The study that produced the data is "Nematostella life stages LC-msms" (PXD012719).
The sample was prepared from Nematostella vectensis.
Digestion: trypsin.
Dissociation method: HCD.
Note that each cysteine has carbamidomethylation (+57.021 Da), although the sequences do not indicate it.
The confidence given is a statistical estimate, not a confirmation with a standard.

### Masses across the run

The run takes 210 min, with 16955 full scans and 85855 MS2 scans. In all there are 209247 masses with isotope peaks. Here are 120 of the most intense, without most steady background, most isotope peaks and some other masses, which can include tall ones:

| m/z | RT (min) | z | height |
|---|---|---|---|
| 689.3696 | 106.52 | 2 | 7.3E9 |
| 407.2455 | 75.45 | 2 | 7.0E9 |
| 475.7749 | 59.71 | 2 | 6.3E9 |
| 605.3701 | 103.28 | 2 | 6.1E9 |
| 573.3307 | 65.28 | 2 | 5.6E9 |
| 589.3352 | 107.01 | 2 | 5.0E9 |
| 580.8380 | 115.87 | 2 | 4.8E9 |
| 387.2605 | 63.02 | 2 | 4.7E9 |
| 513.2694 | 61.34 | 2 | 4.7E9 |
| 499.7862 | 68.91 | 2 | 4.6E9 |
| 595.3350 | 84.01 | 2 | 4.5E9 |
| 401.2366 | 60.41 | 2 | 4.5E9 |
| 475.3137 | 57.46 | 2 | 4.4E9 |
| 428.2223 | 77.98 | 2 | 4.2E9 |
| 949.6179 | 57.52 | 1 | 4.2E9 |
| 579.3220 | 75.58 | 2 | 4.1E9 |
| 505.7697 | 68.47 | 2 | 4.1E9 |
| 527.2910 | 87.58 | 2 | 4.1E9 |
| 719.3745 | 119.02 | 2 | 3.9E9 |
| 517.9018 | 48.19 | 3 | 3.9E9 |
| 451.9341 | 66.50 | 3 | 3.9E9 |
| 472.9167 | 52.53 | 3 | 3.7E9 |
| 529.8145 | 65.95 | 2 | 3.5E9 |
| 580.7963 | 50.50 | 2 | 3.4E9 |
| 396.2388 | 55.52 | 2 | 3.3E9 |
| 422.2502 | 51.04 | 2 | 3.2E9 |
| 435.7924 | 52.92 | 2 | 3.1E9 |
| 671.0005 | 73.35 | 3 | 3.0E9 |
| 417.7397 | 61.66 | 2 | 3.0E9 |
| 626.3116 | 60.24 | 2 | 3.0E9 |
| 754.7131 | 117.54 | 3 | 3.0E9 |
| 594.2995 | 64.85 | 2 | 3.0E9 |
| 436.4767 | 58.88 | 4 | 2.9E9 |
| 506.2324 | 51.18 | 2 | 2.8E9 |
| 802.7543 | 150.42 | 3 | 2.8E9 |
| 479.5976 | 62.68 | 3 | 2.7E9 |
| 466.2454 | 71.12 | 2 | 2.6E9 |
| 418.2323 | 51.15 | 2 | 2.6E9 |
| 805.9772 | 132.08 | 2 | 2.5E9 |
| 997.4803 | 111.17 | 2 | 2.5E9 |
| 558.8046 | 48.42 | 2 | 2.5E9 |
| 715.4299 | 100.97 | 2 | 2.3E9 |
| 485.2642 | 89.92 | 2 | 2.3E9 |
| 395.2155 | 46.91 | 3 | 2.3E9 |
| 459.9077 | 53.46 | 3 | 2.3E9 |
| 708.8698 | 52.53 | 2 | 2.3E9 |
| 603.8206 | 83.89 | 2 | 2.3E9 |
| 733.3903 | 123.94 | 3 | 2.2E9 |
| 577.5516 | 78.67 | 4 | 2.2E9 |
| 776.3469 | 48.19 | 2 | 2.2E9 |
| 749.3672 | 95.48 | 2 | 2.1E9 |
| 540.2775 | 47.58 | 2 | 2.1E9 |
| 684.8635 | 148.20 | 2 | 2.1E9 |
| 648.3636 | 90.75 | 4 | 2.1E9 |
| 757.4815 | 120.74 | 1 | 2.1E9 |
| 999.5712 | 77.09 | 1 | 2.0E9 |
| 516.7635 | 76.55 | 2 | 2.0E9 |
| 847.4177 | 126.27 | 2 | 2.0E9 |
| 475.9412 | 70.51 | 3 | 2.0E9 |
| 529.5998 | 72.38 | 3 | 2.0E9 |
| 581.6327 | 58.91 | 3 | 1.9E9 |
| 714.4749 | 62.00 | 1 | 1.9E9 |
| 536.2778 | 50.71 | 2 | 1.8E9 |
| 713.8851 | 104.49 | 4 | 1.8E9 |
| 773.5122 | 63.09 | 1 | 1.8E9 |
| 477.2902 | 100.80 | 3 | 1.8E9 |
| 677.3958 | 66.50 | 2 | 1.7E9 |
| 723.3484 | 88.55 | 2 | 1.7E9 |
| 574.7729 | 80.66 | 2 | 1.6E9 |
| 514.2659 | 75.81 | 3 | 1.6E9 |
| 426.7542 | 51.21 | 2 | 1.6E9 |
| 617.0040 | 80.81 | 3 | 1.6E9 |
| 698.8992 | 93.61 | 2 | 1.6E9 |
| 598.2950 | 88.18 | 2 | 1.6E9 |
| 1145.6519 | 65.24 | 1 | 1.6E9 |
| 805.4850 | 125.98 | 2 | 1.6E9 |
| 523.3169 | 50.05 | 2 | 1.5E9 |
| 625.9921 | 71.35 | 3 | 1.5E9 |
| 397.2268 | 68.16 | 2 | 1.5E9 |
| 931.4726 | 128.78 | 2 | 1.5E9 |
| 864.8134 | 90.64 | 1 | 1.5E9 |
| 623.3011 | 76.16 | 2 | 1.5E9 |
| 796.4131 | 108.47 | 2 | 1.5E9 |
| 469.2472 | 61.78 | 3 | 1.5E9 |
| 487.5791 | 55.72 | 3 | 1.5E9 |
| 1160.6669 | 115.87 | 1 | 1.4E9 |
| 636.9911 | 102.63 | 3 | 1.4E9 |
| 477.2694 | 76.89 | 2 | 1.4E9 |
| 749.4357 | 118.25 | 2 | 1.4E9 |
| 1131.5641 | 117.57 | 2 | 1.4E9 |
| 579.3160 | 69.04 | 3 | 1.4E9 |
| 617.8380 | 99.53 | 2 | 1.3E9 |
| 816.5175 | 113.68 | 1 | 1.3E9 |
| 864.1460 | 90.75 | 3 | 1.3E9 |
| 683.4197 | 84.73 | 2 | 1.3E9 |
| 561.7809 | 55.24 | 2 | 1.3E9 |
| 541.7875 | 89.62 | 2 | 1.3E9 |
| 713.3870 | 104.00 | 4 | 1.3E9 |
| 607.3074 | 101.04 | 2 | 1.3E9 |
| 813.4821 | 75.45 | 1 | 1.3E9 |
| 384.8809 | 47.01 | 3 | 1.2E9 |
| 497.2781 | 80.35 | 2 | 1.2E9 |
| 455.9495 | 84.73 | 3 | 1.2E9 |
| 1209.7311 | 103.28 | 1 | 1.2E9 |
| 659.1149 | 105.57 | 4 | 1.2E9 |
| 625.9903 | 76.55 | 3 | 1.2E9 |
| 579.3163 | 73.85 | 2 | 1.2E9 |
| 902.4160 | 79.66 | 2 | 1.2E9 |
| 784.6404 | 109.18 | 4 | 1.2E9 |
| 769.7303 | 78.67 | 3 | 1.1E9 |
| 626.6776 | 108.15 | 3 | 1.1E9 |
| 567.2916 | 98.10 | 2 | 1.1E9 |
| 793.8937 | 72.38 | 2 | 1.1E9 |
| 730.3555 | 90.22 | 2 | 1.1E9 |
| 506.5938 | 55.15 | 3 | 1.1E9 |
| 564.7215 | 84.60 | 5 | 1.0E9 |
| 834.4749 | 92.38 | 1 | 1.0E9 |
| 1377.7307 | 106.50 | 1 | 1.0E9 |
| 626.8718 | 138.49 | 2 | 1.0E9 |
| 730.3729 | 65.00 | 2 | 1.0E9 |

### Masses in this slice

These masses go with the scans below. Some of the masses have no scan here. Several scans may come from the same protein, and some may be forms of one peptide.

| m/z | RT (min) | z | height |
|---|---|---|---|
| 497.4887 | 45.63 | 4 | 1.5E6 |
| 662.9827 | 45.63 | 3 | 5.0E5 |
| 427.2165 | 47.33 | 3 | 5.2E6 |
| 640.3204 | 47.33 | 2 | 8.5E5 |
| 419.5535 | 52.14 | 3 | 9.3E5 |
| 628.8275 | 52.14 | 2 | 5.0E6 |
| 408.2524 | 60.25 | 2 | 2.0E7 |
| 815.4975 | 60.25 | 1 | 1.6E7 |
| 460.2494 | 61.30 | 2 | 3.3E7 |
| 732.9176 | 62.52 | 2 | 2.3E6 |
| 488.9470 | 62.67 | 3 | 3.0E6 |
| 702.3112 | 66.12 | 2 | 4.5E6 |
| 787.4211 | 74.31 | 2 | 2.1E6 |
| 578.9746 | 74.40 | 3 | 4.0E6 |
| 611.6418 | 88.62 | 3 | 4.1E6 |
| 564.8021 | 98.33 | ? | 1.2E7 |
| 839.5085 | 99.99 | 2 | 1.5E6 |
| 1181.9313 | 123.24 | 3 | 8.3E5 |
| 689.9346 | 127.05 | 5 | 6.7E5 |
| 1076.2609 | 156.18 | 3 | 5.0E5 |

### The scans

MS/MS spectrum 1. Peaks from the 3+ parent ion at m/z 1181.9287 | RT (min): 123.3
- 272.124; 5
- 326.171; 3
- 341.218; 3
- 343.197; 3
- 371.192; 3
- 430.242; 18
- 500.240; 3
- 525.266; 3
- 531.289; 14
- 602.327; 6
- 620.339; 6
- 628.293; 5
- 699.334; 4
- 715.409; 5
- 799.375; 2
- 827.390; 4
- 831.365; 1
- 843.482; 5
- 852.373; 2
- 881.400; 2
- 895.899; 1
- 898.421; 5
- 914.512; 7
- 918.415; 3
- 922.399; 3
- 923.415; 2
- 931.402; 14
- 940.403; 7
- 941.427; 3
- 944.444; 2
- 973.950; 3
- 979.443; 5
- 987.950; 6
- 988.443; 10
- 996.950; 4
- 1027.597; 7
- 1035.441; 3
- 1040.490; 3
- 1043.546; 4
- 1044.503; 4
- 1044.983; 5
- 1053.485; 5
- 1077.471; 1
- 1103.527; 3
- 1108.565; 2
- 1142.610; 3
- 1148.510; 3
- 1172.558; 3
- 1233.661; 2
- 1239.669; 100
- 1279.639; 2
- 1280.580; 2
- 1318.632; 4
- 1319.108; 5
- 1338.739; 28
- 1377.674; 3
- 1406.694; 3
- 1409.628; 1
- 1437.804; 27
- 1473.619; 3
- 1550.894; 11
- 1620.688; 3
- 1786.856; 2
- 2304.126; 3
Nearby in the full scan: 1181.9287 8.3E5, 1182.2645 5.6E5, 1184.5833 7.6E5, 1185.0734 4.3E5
Ion assignments: b3+ (272.12) | int(PDI) (326.17) | a4+ (343.20) | b4+ (371.19) | y4+ (430.24) | b5+ (500.24) | int(PDIAQ) (525.27) | y5+ (531.29) | y6+ (602.33) | y12++ (620.34) | b6+ (628.29) | b7+ (699.33) | y7+ (715.41) | b8+ (827.39) | y8+ (843.48) | b16-H2O++ (852.37) | b9-NH3+ (881.40) | b9+ (898.42) | y9+ (914.51) | b18-H2O++ (931.40) | b18++ (940.40) | b19-H2O++ (987.95) | b19-NH3++ (988.44) | b19++ (996.95) | y10+ (1027.60) | b20-H2O++ (1044.50) | b20-NH3++ (1044.98) | b20++ (1053.49) | y11+ (1142.61) | y12+ (1239.67) | y13+ (1338.74) | y14+ (1437.80) | b14+ (1473.62) | y15+ (1550.89) | b15+ (1620.69) | b22+ (2304.13)
Shortlist:
1. AEAVEQAQAGDKCDFTGTLIVVPDIAQLATPGTR picked at isotope +1 (0.99)
Protein: DNA replication licensing factor MCM6 (NEMVEDRAFT_v1g192492, A7SQR1)

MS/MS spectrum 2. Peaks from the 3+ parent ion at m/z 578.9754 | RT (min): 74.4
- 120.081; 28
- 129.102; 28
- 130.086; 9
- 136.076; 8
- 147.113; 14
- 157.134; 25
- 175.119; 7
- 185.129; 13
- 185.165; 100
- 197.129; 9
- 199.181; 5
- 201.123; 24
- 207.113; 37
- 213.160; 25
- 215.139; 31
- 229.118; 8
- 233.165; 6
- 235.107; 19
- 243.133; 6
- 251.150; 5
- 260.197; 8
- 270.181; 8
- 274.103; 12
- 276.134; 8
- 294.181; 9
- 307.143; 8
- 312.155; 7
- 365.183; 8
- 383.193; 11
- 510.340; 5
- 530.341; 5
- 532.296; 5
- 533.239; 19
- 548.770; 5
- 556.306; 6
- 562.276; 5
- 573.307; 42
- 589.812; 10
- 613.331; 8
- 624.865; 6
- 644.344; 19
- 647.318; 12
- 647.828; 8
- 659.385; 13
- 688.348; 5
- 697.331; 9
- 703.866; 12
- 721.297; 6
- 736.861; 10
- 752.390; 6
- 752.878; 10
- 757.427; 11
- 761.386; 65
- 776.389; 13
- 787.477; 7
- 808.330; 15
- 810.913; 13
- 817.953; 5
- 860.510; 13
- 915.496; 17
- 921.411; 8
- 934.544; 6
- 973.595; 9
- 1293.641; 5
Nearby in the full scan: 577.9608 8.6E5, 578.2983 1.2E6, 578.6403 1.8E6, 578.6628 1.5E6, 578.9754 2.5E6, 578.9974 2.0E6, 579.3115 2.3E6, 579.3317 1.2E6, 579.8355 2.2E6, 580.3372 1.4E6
Ion assignments: Imm-F (120.08) | y1-H2O+ (129.10) | y1-NH3+ (130.09) | y1+ (147.11) | a2+ (185.17) | b2+ (213.16) | y4+ (530.34) | y8++ (532.30) | y9++ (589.81) | y10++ (647.32) | y5+ (659.39) | y11++ (703.87) | y12++ (761.39) | y6+ (787.48) | y13++ (810.91) | y7+ (934.54) | y10+ (1293.64)
Shortlist:
1. LVDIDDEFKENLRK picked at isotope +1 (0.99)
Protein: GB1/RHD3-type G domain-containing protein (NEMVEDRAFT_v1g99345, A7RZT7)

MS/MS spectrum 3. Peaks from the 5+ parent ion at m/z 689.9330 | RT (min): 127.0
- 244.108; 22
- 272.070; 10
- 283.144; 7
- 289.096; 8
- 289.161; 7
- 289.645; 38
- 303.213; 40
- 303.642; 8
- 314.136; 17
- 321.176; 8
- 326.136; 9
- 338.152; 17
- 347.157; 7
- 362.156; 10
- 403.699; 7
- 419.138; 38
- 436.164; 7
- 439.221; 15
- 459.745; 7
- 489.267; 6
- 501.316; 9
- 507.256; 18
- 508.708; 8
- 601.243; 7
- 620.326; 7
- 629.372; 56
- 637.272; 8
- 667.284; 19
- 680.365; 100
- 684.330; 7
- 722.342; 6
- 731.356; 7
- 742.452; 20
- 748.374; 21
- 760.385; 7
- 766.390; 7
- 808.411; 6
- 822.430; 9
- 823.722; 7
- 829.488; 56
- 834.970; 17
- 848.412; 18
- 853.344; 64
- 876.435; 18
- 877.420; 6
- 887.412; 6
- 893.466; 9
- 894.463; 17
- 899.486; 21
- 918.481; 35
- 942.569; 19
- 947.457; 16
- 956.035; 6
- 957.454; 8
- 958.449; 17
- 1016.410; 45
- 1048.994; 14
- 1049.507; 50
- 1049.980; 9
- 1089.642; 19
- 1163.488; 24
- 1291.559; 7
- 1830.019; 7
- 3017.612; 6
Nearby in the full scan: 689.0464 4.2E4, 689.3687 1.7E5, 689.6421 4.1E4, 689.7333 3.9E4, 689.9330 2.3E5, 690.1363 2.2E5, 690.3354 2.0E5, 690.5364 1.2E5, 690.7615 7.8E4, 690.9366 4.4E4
Ion assignments: y2+ (303.21) | b5++ (303.64) | b6-H2O++ (338.15) | b6++ (347.16) | b3+ (362.16) | b7++ (403.70) | b8++ (439.22) | y8++ (459.75) | y5+ (620.33) | y6-NH3+ (731.36) | y6+ (748.37) | y20+++ (823.72) | b8+ (877.42) | y8+ (918.48) | y15++ (957.45) | b18++ (1048.99) | y9+ (1049.51)
Shortlist:
1. HSHPFSLAVFGDHVYWTDWLMGLQMADKR picked at isotope +1 (0.90)
Protein: EGF-like domain-containing protein (NEMVEDRAFT_v1g61732, A7RIK9)

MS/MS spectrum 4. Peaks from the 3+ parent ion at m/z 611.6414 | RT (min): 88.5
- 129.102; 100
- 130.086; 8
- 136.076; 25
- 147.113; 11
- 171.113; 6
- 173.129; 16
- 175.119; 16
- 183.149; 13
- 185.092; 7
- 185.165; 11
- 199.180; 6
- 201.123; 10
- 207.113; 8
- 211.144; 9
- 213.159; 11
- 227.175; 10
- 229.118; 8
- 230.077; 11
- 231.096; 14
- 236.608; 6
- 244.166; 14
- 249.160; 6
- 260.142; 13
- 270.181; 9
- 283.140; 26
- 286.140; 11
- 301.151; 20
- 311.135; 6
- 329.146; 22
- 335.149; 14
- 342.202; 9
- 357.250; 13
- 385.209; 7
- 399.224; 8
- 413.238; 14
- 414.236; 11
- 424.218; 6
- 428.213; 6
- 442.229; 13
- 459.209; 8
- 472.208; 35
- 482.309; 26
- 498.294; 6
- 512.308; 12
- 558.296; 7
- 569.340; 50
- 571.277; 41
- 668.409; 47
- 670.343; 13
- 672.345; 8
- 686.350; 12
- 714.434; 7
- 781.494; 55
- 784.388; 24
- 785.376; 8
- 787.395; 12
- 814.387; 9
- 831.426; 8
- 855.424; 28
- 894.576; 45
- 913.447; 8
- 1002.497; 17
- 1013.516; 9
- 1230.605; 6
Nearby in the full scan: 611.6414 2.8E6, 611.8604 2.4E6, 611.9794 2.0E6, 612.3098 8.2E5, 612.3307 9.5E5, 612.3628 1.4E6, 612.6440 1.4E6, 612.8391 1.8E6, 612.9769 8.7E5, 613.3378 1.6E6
Ion assignments: y1+ (175.12) | y3++ (236.61) | b2+ (260.14) | y4++ (286.14) | y2+ (335.15) | int(LDL) (342.20) | y7++ (428.21) | int(TELD) (459.21) | y3+ (472.21) | y9++ (558.30) | y4+ (571.28) | y5+ (670.34) | y11++ (672.35) | y6+ (784.39) | y13++ (787.40) | b7+ (831.43) | y7+ (855.42) | y8+ (1002.50) | y10+ (1230.61)
Shortlist:
1. MKTELDLFANVVHCR (0.99)
Protein: Isocitrate dehydrogenase [NAD] subunit, mitochondrial (NEMVEDRAFT_v1g173016, A7SPW9)

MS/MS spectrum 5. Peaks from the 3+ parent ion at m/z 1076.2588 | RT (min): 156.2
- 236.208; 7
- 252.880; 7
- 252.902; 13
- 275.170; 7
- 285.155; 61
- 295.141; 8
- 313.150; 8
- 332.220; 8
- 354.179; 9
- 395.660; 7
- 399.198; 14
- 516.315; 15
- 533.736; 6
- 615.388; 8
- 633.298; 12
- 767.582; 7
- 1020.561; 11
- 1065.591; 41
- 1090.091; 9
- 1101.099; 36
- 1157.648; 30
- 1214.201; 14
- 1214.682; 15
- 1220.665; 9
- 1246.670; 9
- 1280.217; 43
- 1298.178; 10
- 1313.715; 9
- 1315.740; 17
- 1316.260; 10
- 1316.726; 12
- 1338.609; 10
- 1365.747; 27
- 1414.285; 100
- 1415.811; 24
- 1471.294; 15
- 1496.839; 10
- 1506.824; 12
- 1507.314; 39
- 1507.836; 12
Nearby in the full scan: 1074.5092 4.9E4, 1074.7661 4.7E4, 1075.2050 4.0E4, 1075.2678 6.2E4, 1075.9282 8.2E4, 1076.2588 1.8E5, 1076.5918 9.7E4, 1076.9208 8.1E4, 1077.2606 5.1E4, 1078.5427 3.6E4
Ion assignments: y2+ (275.17) | b3+ (285.16) | int(NPT-H2O) (295.14) | int(NPT) (313.15) | b4+ (399.20) | y4+ (516.32) | y5+ (615.39) | y19++ (1065.59) | y20++ (1101.10) | y21++ (1157.65) | y22++ (1214.20) | y25++ (1365.75) | y26++ (1414.29) | y27++ (1471.29) | y28++ (1506.82) | y28++ 13C (1507.31)
Shortlist:
1. NVANPTAMLLAGVDLLHHLNLGQFAVQIQK picked at isotope +1 (0.90)
Protein: Isocitrate dehydrogenase [NAD] subunit, mitochondrial (NEMVEDRAFT_v1g173016, A7SPW9)

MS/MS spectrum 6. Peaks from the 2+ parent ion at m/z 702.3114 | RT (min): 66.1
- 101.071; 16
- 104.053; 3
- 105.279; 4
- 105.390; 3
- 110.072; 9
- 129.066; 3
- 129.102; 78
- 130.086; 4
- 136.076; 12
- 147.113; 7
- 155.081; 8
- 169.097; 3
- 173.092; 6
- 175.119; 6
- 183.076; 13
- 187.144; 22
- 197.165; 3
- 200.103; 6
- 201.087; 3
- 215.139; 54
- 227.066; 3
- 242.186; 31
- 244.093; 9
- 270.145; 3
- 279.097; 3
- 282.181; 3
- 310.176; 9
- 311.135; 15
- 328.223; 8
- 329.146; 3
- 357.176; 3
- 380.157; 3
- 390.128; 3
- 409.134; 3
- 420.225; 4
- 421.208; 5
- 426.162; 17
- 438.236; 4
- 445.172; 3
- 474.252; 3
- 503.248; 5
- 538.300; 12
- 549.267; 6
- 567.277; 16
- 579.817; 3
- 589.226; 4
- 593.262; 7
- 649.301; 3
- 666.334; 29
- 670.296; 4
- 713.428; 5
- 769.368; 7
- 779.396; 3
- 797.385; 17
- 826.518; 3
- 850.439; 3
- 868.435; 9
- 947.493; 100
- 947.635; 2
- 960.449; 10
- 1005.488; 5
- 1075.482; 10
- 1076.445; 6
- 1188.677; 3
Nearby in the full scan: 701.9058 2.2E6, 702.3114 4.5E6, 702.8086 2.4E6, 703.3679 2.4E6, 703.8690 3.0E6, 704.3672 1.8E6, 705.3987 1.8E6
Ion assignments: Imm-Q (101.07) | Imm-M (104.05) | y1-H2O+ (129.10) | y1-NH3+ (130.09) | Imm-Y (136.08) | y1+ (147.11) | a2+ (173.09) | b2-H2O+ (183.08) | b2+ (201.09) | y2+ (310.18) | b3-H2O+ (311.14) | b3+ (329.15) | int(VEQ) (357.18) | y3-H2O+ (420.23) | y3-NH3+ (421.21) | b4-H2O+ (426.16) | y3+ (438.24) | y4-H2O+ (549.27) | y4+ (567.28) | b5-H2O+ (589.23) | y9-H2O++ (593.26) | y6+ (797.39) | y7+ (960.45) | y8+ (1075.48)
Shortlist:
1. EAQDYMVEQYK (0.99)
Protein: DNA replication licensing factor MCM6 (NEMVEDRAFT_v1g192492, A7SQR1)
Further peaks fit a co-eluting peptide: TLLKPALPGSSYR, 2+, precursor 701.91. Ions: y1+ (175.12) | b2+ (215.14) | b3+ (328.22) | y8+ (850.44) | y9+ (947.49) | y11+ (1188.68)

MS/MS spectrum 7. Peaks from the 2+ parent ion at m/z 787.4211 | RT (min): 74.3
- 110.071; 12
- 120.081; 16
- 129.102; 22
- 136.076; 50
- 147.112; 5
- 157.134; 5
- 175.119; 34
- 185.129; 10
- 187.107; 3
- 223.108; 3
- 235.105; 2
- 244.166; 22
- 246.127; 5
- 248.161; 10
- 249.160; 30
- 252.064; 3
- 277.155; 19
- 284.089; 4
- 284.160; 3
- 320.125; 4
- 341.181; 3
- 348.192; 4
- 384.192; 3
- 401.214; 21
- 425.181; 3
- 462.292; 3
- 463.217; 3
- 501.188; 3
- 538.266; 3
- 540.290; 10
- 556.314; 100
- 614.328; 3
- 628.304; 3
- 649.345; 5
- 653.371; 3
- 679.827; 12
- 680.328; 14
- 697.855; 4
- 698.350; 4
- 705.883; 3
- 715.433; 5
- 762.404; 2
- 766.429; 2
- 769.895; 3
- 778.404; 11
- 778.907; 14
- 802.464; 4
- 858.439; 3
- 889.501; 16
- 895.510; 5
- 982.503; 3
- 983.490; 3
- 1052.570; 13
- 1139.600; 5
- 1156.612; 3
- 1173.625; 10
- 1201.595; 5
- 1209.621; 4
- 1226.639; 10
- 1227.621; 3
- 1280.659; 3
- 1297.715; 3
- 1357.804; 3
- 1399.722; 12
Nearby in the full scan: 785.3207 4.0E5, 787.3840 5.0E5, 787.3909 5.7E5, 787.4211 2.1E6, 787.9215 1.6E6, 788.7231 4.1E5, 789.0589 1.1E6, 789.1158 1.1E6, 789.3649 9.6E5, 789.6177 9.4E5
Ion assignments: Imm-Y (136.08) | int(LA-CO) (157.13) | y1+ (175.12) | int(LA) (185.13) | a2+ (249.16) | b2+ (277.16) | b3+ (348.19) | y3-NH3+ (384.19) | y3+ (401.21) | b4+ (463.22) | y4-NH3+ (540.29) | y9++ (556.31) | y11++ (649.35) | y5-NH3+ (653.37) | y12++ (705.88) | p-NH3++ (778.91) | b10+ (1173.63) | y10-NH3+ (1209.62) | y10+ (1226.64) | y11-NH3+ (1280.66) | b12+ (1399.72)
Shortlist:
1. YLADAQELIRPER (0.99)
Protein: DNA replication licensing factor MCM6 (NEMVEDRAFT_v1g192492, A7SQR1)

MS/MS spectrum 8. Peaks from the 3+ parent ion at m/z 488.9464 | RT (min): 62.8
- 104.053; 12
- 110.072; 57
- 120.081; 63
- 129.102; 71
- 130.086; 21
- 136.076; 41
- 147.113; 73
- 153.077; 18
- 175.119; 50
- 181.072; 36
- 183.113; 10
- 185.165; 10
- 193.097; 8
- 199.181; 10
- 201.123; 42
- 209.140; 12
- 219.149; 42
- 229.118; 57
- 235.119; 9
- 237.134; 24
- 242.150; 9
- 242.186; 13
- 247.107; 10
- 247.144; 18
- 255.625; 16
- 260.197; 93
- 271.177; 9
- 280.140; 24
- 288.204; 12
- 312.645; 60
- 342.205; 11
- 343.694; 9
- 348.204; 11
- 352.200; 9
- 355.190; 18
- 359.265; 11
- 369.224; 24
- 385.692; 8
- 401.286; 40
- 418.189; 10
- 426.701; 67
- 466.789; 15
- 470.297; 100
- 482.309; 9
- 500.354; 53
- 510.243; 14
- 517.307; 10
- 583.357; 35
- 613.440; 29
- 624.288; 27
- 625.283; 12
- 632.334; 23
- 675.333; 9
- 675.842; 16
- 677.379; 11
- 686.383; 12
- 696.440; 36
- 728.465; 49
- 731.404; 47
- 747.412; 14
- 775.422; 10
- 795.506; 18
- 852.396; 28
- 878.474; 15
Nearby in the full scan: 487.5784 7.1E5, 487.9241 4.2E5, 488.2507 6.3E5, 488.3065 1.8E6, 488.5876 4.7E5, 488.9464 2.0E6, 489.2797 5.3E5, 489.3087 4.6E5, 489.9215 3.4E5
Ion assignments: Imm-H (110.07) | y1+ (175.12) | b4-NH3++ (247.11) | b4++ (255.63) | y2-NH3+ (271.18) | y2+ (288.20) | b5++ (312.65) | int(IDI) (342.21) | y3+ (401.29) | b7-NH3++ (418.19) | b7++ (426.70) | y4+ (500.35) | b4+ (510.24) | y5+ (613.44) | b5+ (624.29) | y6+ (728.47) | b7+ (852.40)
Shortlist:
1. TRHDNIDIVIIR (0.99)
Protein: Isocitrate dehydrogenase [NAD] subunit, mitochondrial (NEMVEDRAFT_v1g173016, A7SPW9)

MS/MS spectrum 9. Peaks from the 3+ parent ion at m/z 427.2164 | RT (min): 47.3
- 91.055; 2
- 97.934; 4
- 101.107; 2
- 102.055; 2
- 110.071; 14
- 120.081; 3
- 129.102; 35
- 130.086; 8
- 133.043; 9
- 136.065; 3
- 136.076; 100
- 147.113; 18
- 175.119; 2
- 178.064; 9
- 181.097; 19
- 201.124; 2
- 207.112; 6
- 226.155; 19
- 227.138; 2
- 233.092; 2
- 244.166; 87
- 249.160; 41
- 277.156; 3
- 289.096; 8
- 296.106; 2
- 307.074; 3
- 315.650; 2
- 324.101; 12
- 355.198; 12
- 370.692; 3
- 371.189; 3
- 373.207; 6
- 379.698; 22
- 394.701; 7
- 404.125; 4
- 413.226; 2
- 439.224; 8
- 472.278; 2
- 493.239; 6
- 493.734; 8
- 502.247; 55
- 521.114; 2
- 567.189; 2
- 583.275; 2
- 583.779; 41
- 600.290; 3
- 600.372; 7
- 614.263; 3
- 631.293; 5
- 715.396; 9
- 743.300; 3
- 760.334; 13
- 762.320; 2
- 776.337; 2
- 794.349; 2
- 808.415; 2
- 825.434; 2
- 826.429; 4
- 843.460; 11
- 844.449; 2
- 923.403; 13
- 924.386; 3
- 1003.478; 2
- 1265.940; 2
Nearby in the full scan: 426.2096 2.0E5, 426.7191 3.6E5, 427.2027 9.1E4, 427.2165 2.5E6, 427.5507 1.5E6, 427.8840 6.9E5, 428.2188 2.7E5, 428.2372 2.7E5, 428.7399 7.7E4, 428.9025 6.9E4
Ion assignments: Imm-K (101.11) | Imm-E (102.06) | y1-H2O+ (129.10) | y1-NH3+ (130.09) | Imm-C(cam) (133.04) | Imm-Y (136.08) | y1+ (147.11) | y2-H2O+ (226.16) | y2-NH3+ (227.14) | y2+ (244.17) | a2+ (249.16) | b2+ (277.16) | int(CQ) (289.10) | int(YC-CO) (296.11) | int(YC) (324.10) | y3-H2O+ (355.20) | y3+ (373.21) | int(CQD) (404.13) | y7-H2O++ (413.23) | y4+ (472.28) | y8-H2O++ (493.24) | y8-NH3++ (493.73) | y8++ (502.25) | int(YCQD) (567.19) | y9++ (583.78) | y5+ (600.37) | y6+ (715.40) | y7-H2O+ (825.43) | y7-NH3+ (826.43) | y7+ (843.46) | y8+ (1003.48)
Shortlist:
1. LYCQDKVEPK (0.99)
Protein: DNA replication licensing factor MCM6 (NEMVEDRAFT_v1g192492, A7SQR1)

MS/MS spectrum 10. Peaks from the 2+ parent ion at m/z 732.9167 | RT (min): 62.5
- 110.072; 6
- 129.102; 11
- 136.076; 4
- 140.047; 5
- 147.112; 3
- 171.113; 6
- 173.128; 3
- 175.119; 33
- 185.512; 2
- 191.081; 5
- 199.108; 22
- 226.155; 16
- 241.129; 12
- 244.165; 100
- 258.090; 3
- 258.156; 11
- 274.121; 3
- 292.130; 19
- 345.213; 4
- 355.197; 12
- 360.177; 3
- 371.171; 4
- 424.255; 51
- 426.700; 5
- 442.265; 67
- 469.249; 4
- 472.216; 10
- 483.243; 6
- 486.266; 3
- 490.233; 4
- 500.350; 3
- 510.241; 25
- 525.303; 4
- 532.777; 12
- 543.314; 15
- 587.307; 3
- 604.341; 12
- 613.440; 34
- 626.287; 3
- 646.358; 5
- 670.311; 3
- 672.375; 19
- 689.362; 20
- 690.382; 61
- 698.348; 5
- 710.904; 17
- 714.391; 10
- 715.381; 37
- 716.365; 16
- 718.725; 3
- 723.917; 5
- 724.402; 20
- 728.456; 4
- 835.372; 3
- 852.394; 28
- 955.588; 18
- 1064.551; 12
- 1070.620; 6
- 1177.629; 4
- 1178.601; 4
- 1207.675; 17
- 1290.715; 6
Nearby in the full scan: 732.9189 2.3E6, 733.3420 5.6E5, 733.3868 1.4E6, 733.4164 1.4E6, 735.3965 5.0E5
The same neutral mass as scan 8, in a different charge state and at about the same time. Shared peaks include scan 8's b4+, b7+, b7++, y1+, y4+, y5+ and y6+.
Ion assignments: Imm-H (110.07) | y1+ (175.12) | b2-NH3+ (241.13) | b2+ (258.16) | b7++ (426.70) | b8++ (483.24) | y4+ (500.35) | b4+ (510.24) | b9++ (532.78) | y10++ (604.34) | y5+ (613.44) | p-H2O++ (723.92) | p-NH3++ (724.40) | y6+ (728.46) | b7-NH3+ (835.37) | b7+ (852.39) | y8+ (955.59) | b9+ (1064.55) | y9+ (1070.62) | b10+ (1177.63) | y10+ (1207.68) | b11+ (1290.72)
Shortlist:
1. TRHDNIDIVIIR (0.99)
Protein: Isocitrate dehydrogenase [NAD] subunit, mitochondrial (NEMVEDRAFT_v1g173016, A7SPW9)

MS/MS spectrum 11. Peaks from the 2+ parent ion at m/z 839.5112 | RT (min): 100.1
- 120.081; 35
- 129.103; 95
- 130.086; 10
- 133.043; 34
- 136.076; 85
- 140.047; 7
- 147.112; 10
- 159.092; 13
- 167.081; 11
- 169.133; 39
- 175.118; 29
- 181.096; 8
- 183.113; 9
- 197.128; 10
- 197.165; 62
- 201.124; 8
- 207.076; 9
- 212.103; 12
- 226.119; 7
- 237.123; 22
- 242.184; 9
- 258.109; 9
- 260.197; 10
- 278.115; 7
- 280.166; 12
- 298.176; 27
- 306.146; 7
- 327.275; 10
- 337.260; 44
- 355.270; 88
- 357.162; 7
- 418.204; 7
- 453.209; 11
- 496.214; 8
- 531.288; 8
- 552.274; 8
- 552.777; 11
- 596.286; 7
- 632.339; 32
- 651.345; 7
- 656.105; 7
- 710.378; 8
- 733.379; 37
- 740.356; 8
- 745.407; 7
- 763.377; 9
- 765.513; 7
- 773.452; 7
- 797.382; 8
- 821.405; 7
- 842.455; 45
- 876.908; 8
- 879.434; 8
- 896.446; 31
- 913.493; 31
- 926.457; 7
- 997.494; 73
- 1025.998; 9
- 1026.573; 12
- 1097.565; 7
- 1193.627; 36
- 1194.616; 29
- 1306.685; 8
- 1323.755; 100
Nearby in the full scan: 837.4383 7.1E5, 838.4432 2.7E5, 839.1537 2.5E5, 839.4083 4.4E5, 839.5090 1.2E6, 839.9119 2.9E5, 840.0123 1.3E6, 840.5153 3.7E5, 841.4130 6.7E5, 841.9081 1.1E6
Ion assignments: y1-H2O+ (129.10) | y1-NH3+ (130.09) | y1+ (147.11) | b2+ (242.18) | y2+ (260.20) | int(IPS-H2O) (280.17) | int(IPS) (298.18) | a3+ (327.28) | b3-H2O+ (337.26) | b3+ (355.27) | y6+ (745.41) | b7+ (765.51) | y7+ (842.46) | y8+ (913.49) | y9+ (1026.57) | y12+ (1323.76)
Shortlist:
1. KLIPSLLAPENLELK (0.99)
Protein: GB1/RHD3-type G domain-containing protein (NEMVEDRAFT_v1g99345, A7RZT7)

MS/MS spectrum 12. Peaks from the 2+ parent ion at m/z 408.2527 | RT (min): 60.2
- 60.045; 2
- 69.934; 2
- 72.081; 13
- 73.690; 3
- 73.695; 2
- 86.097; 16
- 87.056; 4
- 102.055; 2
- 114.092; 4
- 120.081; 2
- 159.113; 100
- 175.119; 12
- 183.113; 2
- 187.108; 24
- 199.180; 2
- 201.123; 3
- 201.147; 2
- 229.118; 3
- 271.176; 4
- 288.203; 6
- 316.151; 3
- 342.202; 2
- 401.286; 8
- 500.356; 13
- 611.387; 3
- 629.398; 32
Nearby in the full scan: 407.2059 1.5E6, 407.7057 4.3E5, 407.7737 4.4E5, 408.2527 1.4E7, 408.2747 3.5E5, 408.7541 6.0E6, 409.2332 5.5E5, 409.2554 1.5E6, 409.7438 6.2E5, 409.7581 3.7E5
Ion assignments: a1+ (60.05) | Imm-V (72.08) | Imm-L/I (86.10) | Imm-E (102.06) | a2+ (159.11) | y1+ (175.12) | b2+ (187.11) | int(VE-CO) (201.12) | int(VE) (229.12) | y2-NH3+ (271.18) | y2+ (288.20) | b3+ (316.15) | int(EVI) (342.20) | y3+ (401.29) | y4+ (500.36) | y5-H2O+ (611.39) | y5+ (629.40)
Shortlist:
1. SVEVILR (0.99)
Protein: DNA replication licensing factor MCM6 (NEMVEDRAFT_v1g192492, A7SQR1)

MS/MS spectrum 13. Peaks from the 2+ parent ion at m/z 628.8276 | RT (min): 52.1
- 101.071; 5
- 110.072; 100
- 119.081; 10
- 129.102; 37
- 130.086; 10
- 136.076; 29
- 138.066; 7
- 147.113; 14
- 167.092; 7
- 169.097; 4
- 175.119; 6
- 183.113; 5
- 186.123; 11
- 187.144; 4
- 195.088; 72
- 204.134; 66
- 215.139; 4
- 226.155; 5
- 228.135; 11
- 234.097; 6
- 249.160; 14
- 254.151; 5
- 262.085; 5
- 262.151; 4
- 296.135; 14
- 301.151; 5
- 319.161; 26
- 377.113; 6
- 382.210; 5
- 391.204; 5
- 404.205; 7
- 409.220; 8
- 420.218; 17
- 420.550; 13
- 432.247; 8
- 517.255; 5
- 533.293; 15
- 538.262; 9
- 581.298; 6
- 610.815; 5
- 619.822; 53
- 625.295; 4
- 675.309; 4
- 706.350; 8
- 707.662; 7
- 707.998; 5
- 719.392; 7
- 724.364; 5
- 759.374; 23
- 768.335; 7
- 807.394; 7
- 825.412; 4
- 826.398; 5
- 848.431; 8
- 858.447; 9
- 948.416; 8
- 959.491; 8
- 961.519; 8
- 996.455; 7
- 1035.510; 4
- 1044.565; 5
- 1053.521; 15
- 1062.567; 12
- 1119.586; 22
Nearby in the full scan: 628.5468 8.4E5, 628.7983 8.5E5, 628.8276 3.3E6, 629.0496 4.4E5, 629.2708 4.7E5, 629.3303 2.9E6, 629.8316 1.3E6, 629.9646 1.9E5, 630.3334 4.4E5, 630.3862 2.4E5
Ion assignments: Imm-H (110.07) | y1-H2O+ (129.10) | y1-NH3+ (130.09) | y1+ (147.11) | a2+ (167.09) | y2-H2O+ (186.12) | int(TI-CO) (187.14) | b2+ (195.09) | y2+ (204.13) | int(TI) (215.14) | b3+ (296.14) | y3-H2O+ (301.15) | y3+ (319.16) | b4-H2O+ (391.20) | b8-H2O++ (404.21) | b4+ (409.22) | y4+ (432.25) | y5+ (533.29) | b5+ (538.26) | p-H2O++ (619.82) | b6+ (625.30) | b7-H2O+ (706.35) | y7+ (719.39) | b7+ (724.36) | b8-H2O+ (807.39) | b8+ (825.41) | y8+ (848.43) | y9+ (961.52) | b10-H2O+ (1035.51) | y10-H2O+ (1044.57) | b10+ (1053.52) | y10+ (1062.57) | y11+ (1119.59)
Shortlist:
1. HGTIESVTLDGK (0.99)
Protein: EGF-like domain-containing protein (NEMVEDRAFT_v1g61732, A7RIK9)

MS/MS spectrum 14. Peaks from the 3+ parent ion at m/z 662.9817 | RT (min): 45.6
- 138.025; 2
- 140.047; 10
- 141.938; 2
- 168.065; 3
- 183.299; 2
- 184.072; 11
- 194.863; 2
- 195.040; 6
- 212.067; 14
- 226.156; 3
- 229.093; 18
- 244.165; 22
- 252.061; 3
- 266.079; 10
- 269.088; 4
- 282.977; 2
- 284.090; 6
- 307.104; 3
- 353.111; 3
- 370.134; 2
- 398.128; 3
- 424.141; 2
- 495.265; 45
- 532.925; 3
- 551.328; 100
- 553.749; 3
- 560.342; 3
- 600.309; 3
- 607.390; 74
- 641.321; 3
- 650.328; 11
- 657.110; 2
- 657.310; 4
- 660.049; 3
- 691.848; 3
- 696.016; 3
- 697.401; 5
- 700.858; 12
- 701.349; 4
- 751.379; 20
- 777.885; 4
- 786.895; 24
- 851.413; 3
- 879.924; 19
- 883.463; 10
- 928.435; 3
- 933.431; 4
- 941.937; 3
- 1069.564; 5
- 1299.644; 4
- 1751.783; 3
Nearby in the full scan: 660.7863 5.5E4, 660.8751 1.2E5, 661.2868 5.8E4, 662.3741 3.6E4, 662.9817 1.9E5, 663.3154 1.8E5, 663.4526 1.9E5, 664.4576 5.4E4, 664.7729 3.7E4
Ion assignments: b2-NH3+ (212.07) | y2-H2O+ (226.16) | b2+ (229.09) | y2+ (244.17) | b3-NH3+ (269.09) | b4-NH3+ (398.13) | y5+ (560.34) | y12-H2O++ (641.32) | y12++ (650.33) | p-NH3+++ (657.31) | y13-H2O++ (691.85) | y6+ (697.40) | y13++ (700.86) | y14++ (751.38) | y15-H2O++ (777.89) | y15++ (786.90) | y16++ (851.41) | y17++ (879.92) | y8+ (883.46) | y18-NH3++ (928.44) | y10+ (1069.56) | y12+ (1299.64)
Shortlist:
1. NNGEATTTESVADHSTKPK (0.99)
Protein: DNA replication licensing factor MCM6 (NEMVEDRAFT_v1g192492, A7SQR1)

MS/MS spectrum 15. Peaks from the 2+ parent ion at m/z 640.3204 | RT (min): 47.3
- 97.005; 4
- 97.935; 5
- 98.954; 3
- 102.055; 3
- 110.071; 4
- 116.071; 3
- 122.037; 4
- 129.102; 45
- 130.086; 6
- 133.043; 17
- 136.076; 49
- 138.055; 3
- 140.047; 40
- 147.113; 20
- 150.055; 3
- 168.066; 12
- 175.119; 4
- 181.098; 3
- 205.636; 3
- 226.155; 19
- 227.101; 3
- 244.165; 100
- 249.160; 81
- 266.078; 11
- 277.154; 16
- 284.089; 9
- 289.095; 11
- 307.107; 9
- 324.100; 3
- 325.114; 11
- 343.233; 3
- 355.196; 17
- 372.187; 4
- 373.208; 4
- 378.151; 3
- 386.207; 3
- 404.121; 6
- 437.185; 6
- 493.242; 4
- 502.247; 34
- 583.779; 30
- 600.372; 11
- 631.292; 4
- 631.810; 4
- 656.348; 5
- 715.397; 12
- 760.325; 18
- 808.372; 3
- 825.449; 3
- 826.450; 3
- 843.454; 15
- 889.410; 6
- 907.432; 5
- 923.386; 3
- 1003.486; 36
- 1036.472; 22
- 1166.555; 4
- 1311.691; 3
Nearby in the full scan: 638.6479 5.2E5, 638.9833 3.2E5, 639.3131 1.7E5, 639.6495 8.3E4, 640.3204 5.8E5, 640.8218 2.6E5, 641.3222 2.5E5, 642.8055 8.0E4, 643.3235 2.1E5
The same neutral mass as scan 9, in a different charge state and at about the same time. The peaks in common include that scan's y2+, y3+, y5+, y6+, y7+, y8+, y8++ and y9++.
Ion assignments: Imm-E (102.06) | y1-H2O+ (129.10) | y1-NH3+ (130.09) | Imm-C(cam) (133.04) | Imm-Y (136.08) | y1+ (147.11) | y2-H2O+ (226.16) | int(EP) (227.10) | y2+ (244.17) | a2+ (249.16) | b2+ (277.15) | int(CQ) (289.10) | int(YC) (324.10) | y3-H2O+ (355.20) | int(QDK) (372.19) | y3+ (373.21) | int(CQD) (404.12) | b3+ (437.19) | y8-H2O++ (493.24) | y8++ (502.25) | y9++ (583.78) | y5+ (600.37) | p-NH3++ (631.81) | y6+ (715.40) | b6+ (808.37) | y7-H2O+ (825.45) | y7+ (843.45) | b7+ (907.43) | y8+ (1003.49) | b8+ (1036.47) | y9+ (1166.56)
Shortlist:
1. LYCQDKVEPK (0.99)
Protein: DNA replication licensing factor MCM6 (NEMVEDRAFT_v1g192492, A7SQR1)

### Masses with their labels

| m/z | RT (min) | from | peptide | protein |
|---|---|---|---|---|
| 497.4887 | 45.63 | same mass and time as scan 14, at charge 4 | NNGEATTTESVADHSTKPK | DNA replication licensing factor MCM6 (A7SQR1) |
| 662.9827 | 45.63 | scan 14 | NNGEATTTESVADHSTKPK | DNA replication licensing factor MCM6 (A7SQR1) |
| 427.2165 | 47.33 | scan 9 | LYCQDKVEPK | DNA replication licensing factor MCM6 (A7SQR1) |
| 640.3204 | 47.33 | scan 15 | LYCQDKVEPK | DNA replication licensing factor MCM6 (A7SQR1) |
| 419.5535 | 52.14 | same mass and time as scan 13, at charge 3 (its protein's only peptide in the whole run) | HGTIESVTLDGK | EGF-like domain-containing protein (A7RIK9) (rests on one peptide) |
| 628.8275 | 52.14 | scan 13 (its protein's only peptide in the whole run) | HGTIESVTLDGK | EGF-like domain-containing protein (A7RIK9) (rests on one peptide) |
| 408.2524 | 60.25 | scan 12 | SVEVILR | DNA replication licensing factor MCM6 (A7SQR1) |
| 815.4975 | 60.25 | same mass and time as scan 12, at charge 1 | SVEVILR | DNA replication licensing factor MCM6 (A7SQR1) |
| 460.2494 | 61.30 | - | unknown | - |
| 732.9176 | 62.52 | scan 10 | TRHDNIDIVIIR | Isocitrate dehydrogenase [NAD] subunit, mitochondrial (A7SPW9) |
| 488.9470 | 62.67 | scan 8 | TRHDNIDIVIIR | Isocitrate dehydrogenase [NAD] subunit, mitochondrial (A7SPW9) |
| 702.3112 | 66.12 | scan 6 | EAQDYMVEQYK | DNA replication licensing factor MCM6 (A7SQR1) |
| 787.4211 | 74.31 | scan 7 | YLADAQELIRPER | DNA replication licensing factor MCM6 (A7SQR1) |
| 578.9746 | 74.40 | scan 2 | LVDIDDEFKENLRK picked at isotope +1 | GB1/RHD3-type G domain-containing protein (A7RZT7) |
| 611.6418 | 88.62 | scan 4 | MKTELDLFANVVHCR | Isocitrate dehydrogenase [NAD] subunit, mitochondrial (A7SPW9) |
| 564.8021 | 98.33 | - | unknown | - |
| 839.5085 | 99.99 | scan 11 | KLIPSLLAPENLELK | GB1/RHD3-type G domain-containing protein (A7RZT7) |
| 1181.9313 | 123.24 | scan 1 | AEAVEQAQAGDKCDFTGTLIVVPDIAQLATPGTR picked at isotope +1 | DNA replication licensing factor MCM6 (A7SQR1) |
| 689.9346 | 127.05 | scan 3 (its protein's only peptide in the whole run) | HSHPFSLAVFGDHVYWTDWLMGLQMADKR picked at isotope +1 | EGF-like domain-containing protein (A7RIK9) (rests on one peptide) |
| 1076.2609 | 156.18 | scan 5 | NVANPTAMLLAGVDLLHHLNLGQFAVQIQK picked at isotope +1 | Isocitrate dehydrogenase [NAD] subunit, mitochondrial (A7SPW9) |

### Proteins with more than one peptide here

- Scans 1, 6, 7, 9, 12, 14 and 15: 6 peptides of DNA replication licensing factor MCM6 (NEMVEDRAFT_v1g192492, A7SQR1). These scans cover residues 40-52, 217-257, 583-593, 628-637 and 690-708 of its 821 residues.
- Scans 2 and 11: 2 peptides of GB1/RHD3-type G domain-containing protein (NEMVEDRAFT_v1g99345, A7RZT7). These scans cover residues 259-286 of its 514 residues.
- Scans 3 and 13: 2 peptides of EGF-like domain-containing protein (NEMVEDRAFT_v1g61732, A7RIK9). These scans cover residues 263-274 and 284-312 of its 321 residues.
- Scans 4, 5, 8 and 10: 3 peptides of Isocitrate dehydrogenase [NAD] subunit, mitochondrial (NEMVEDRAFT_v1g173016, A7SPW9). These scans cover residues 149-163, 170-181 and 335-364 of its 402 residues.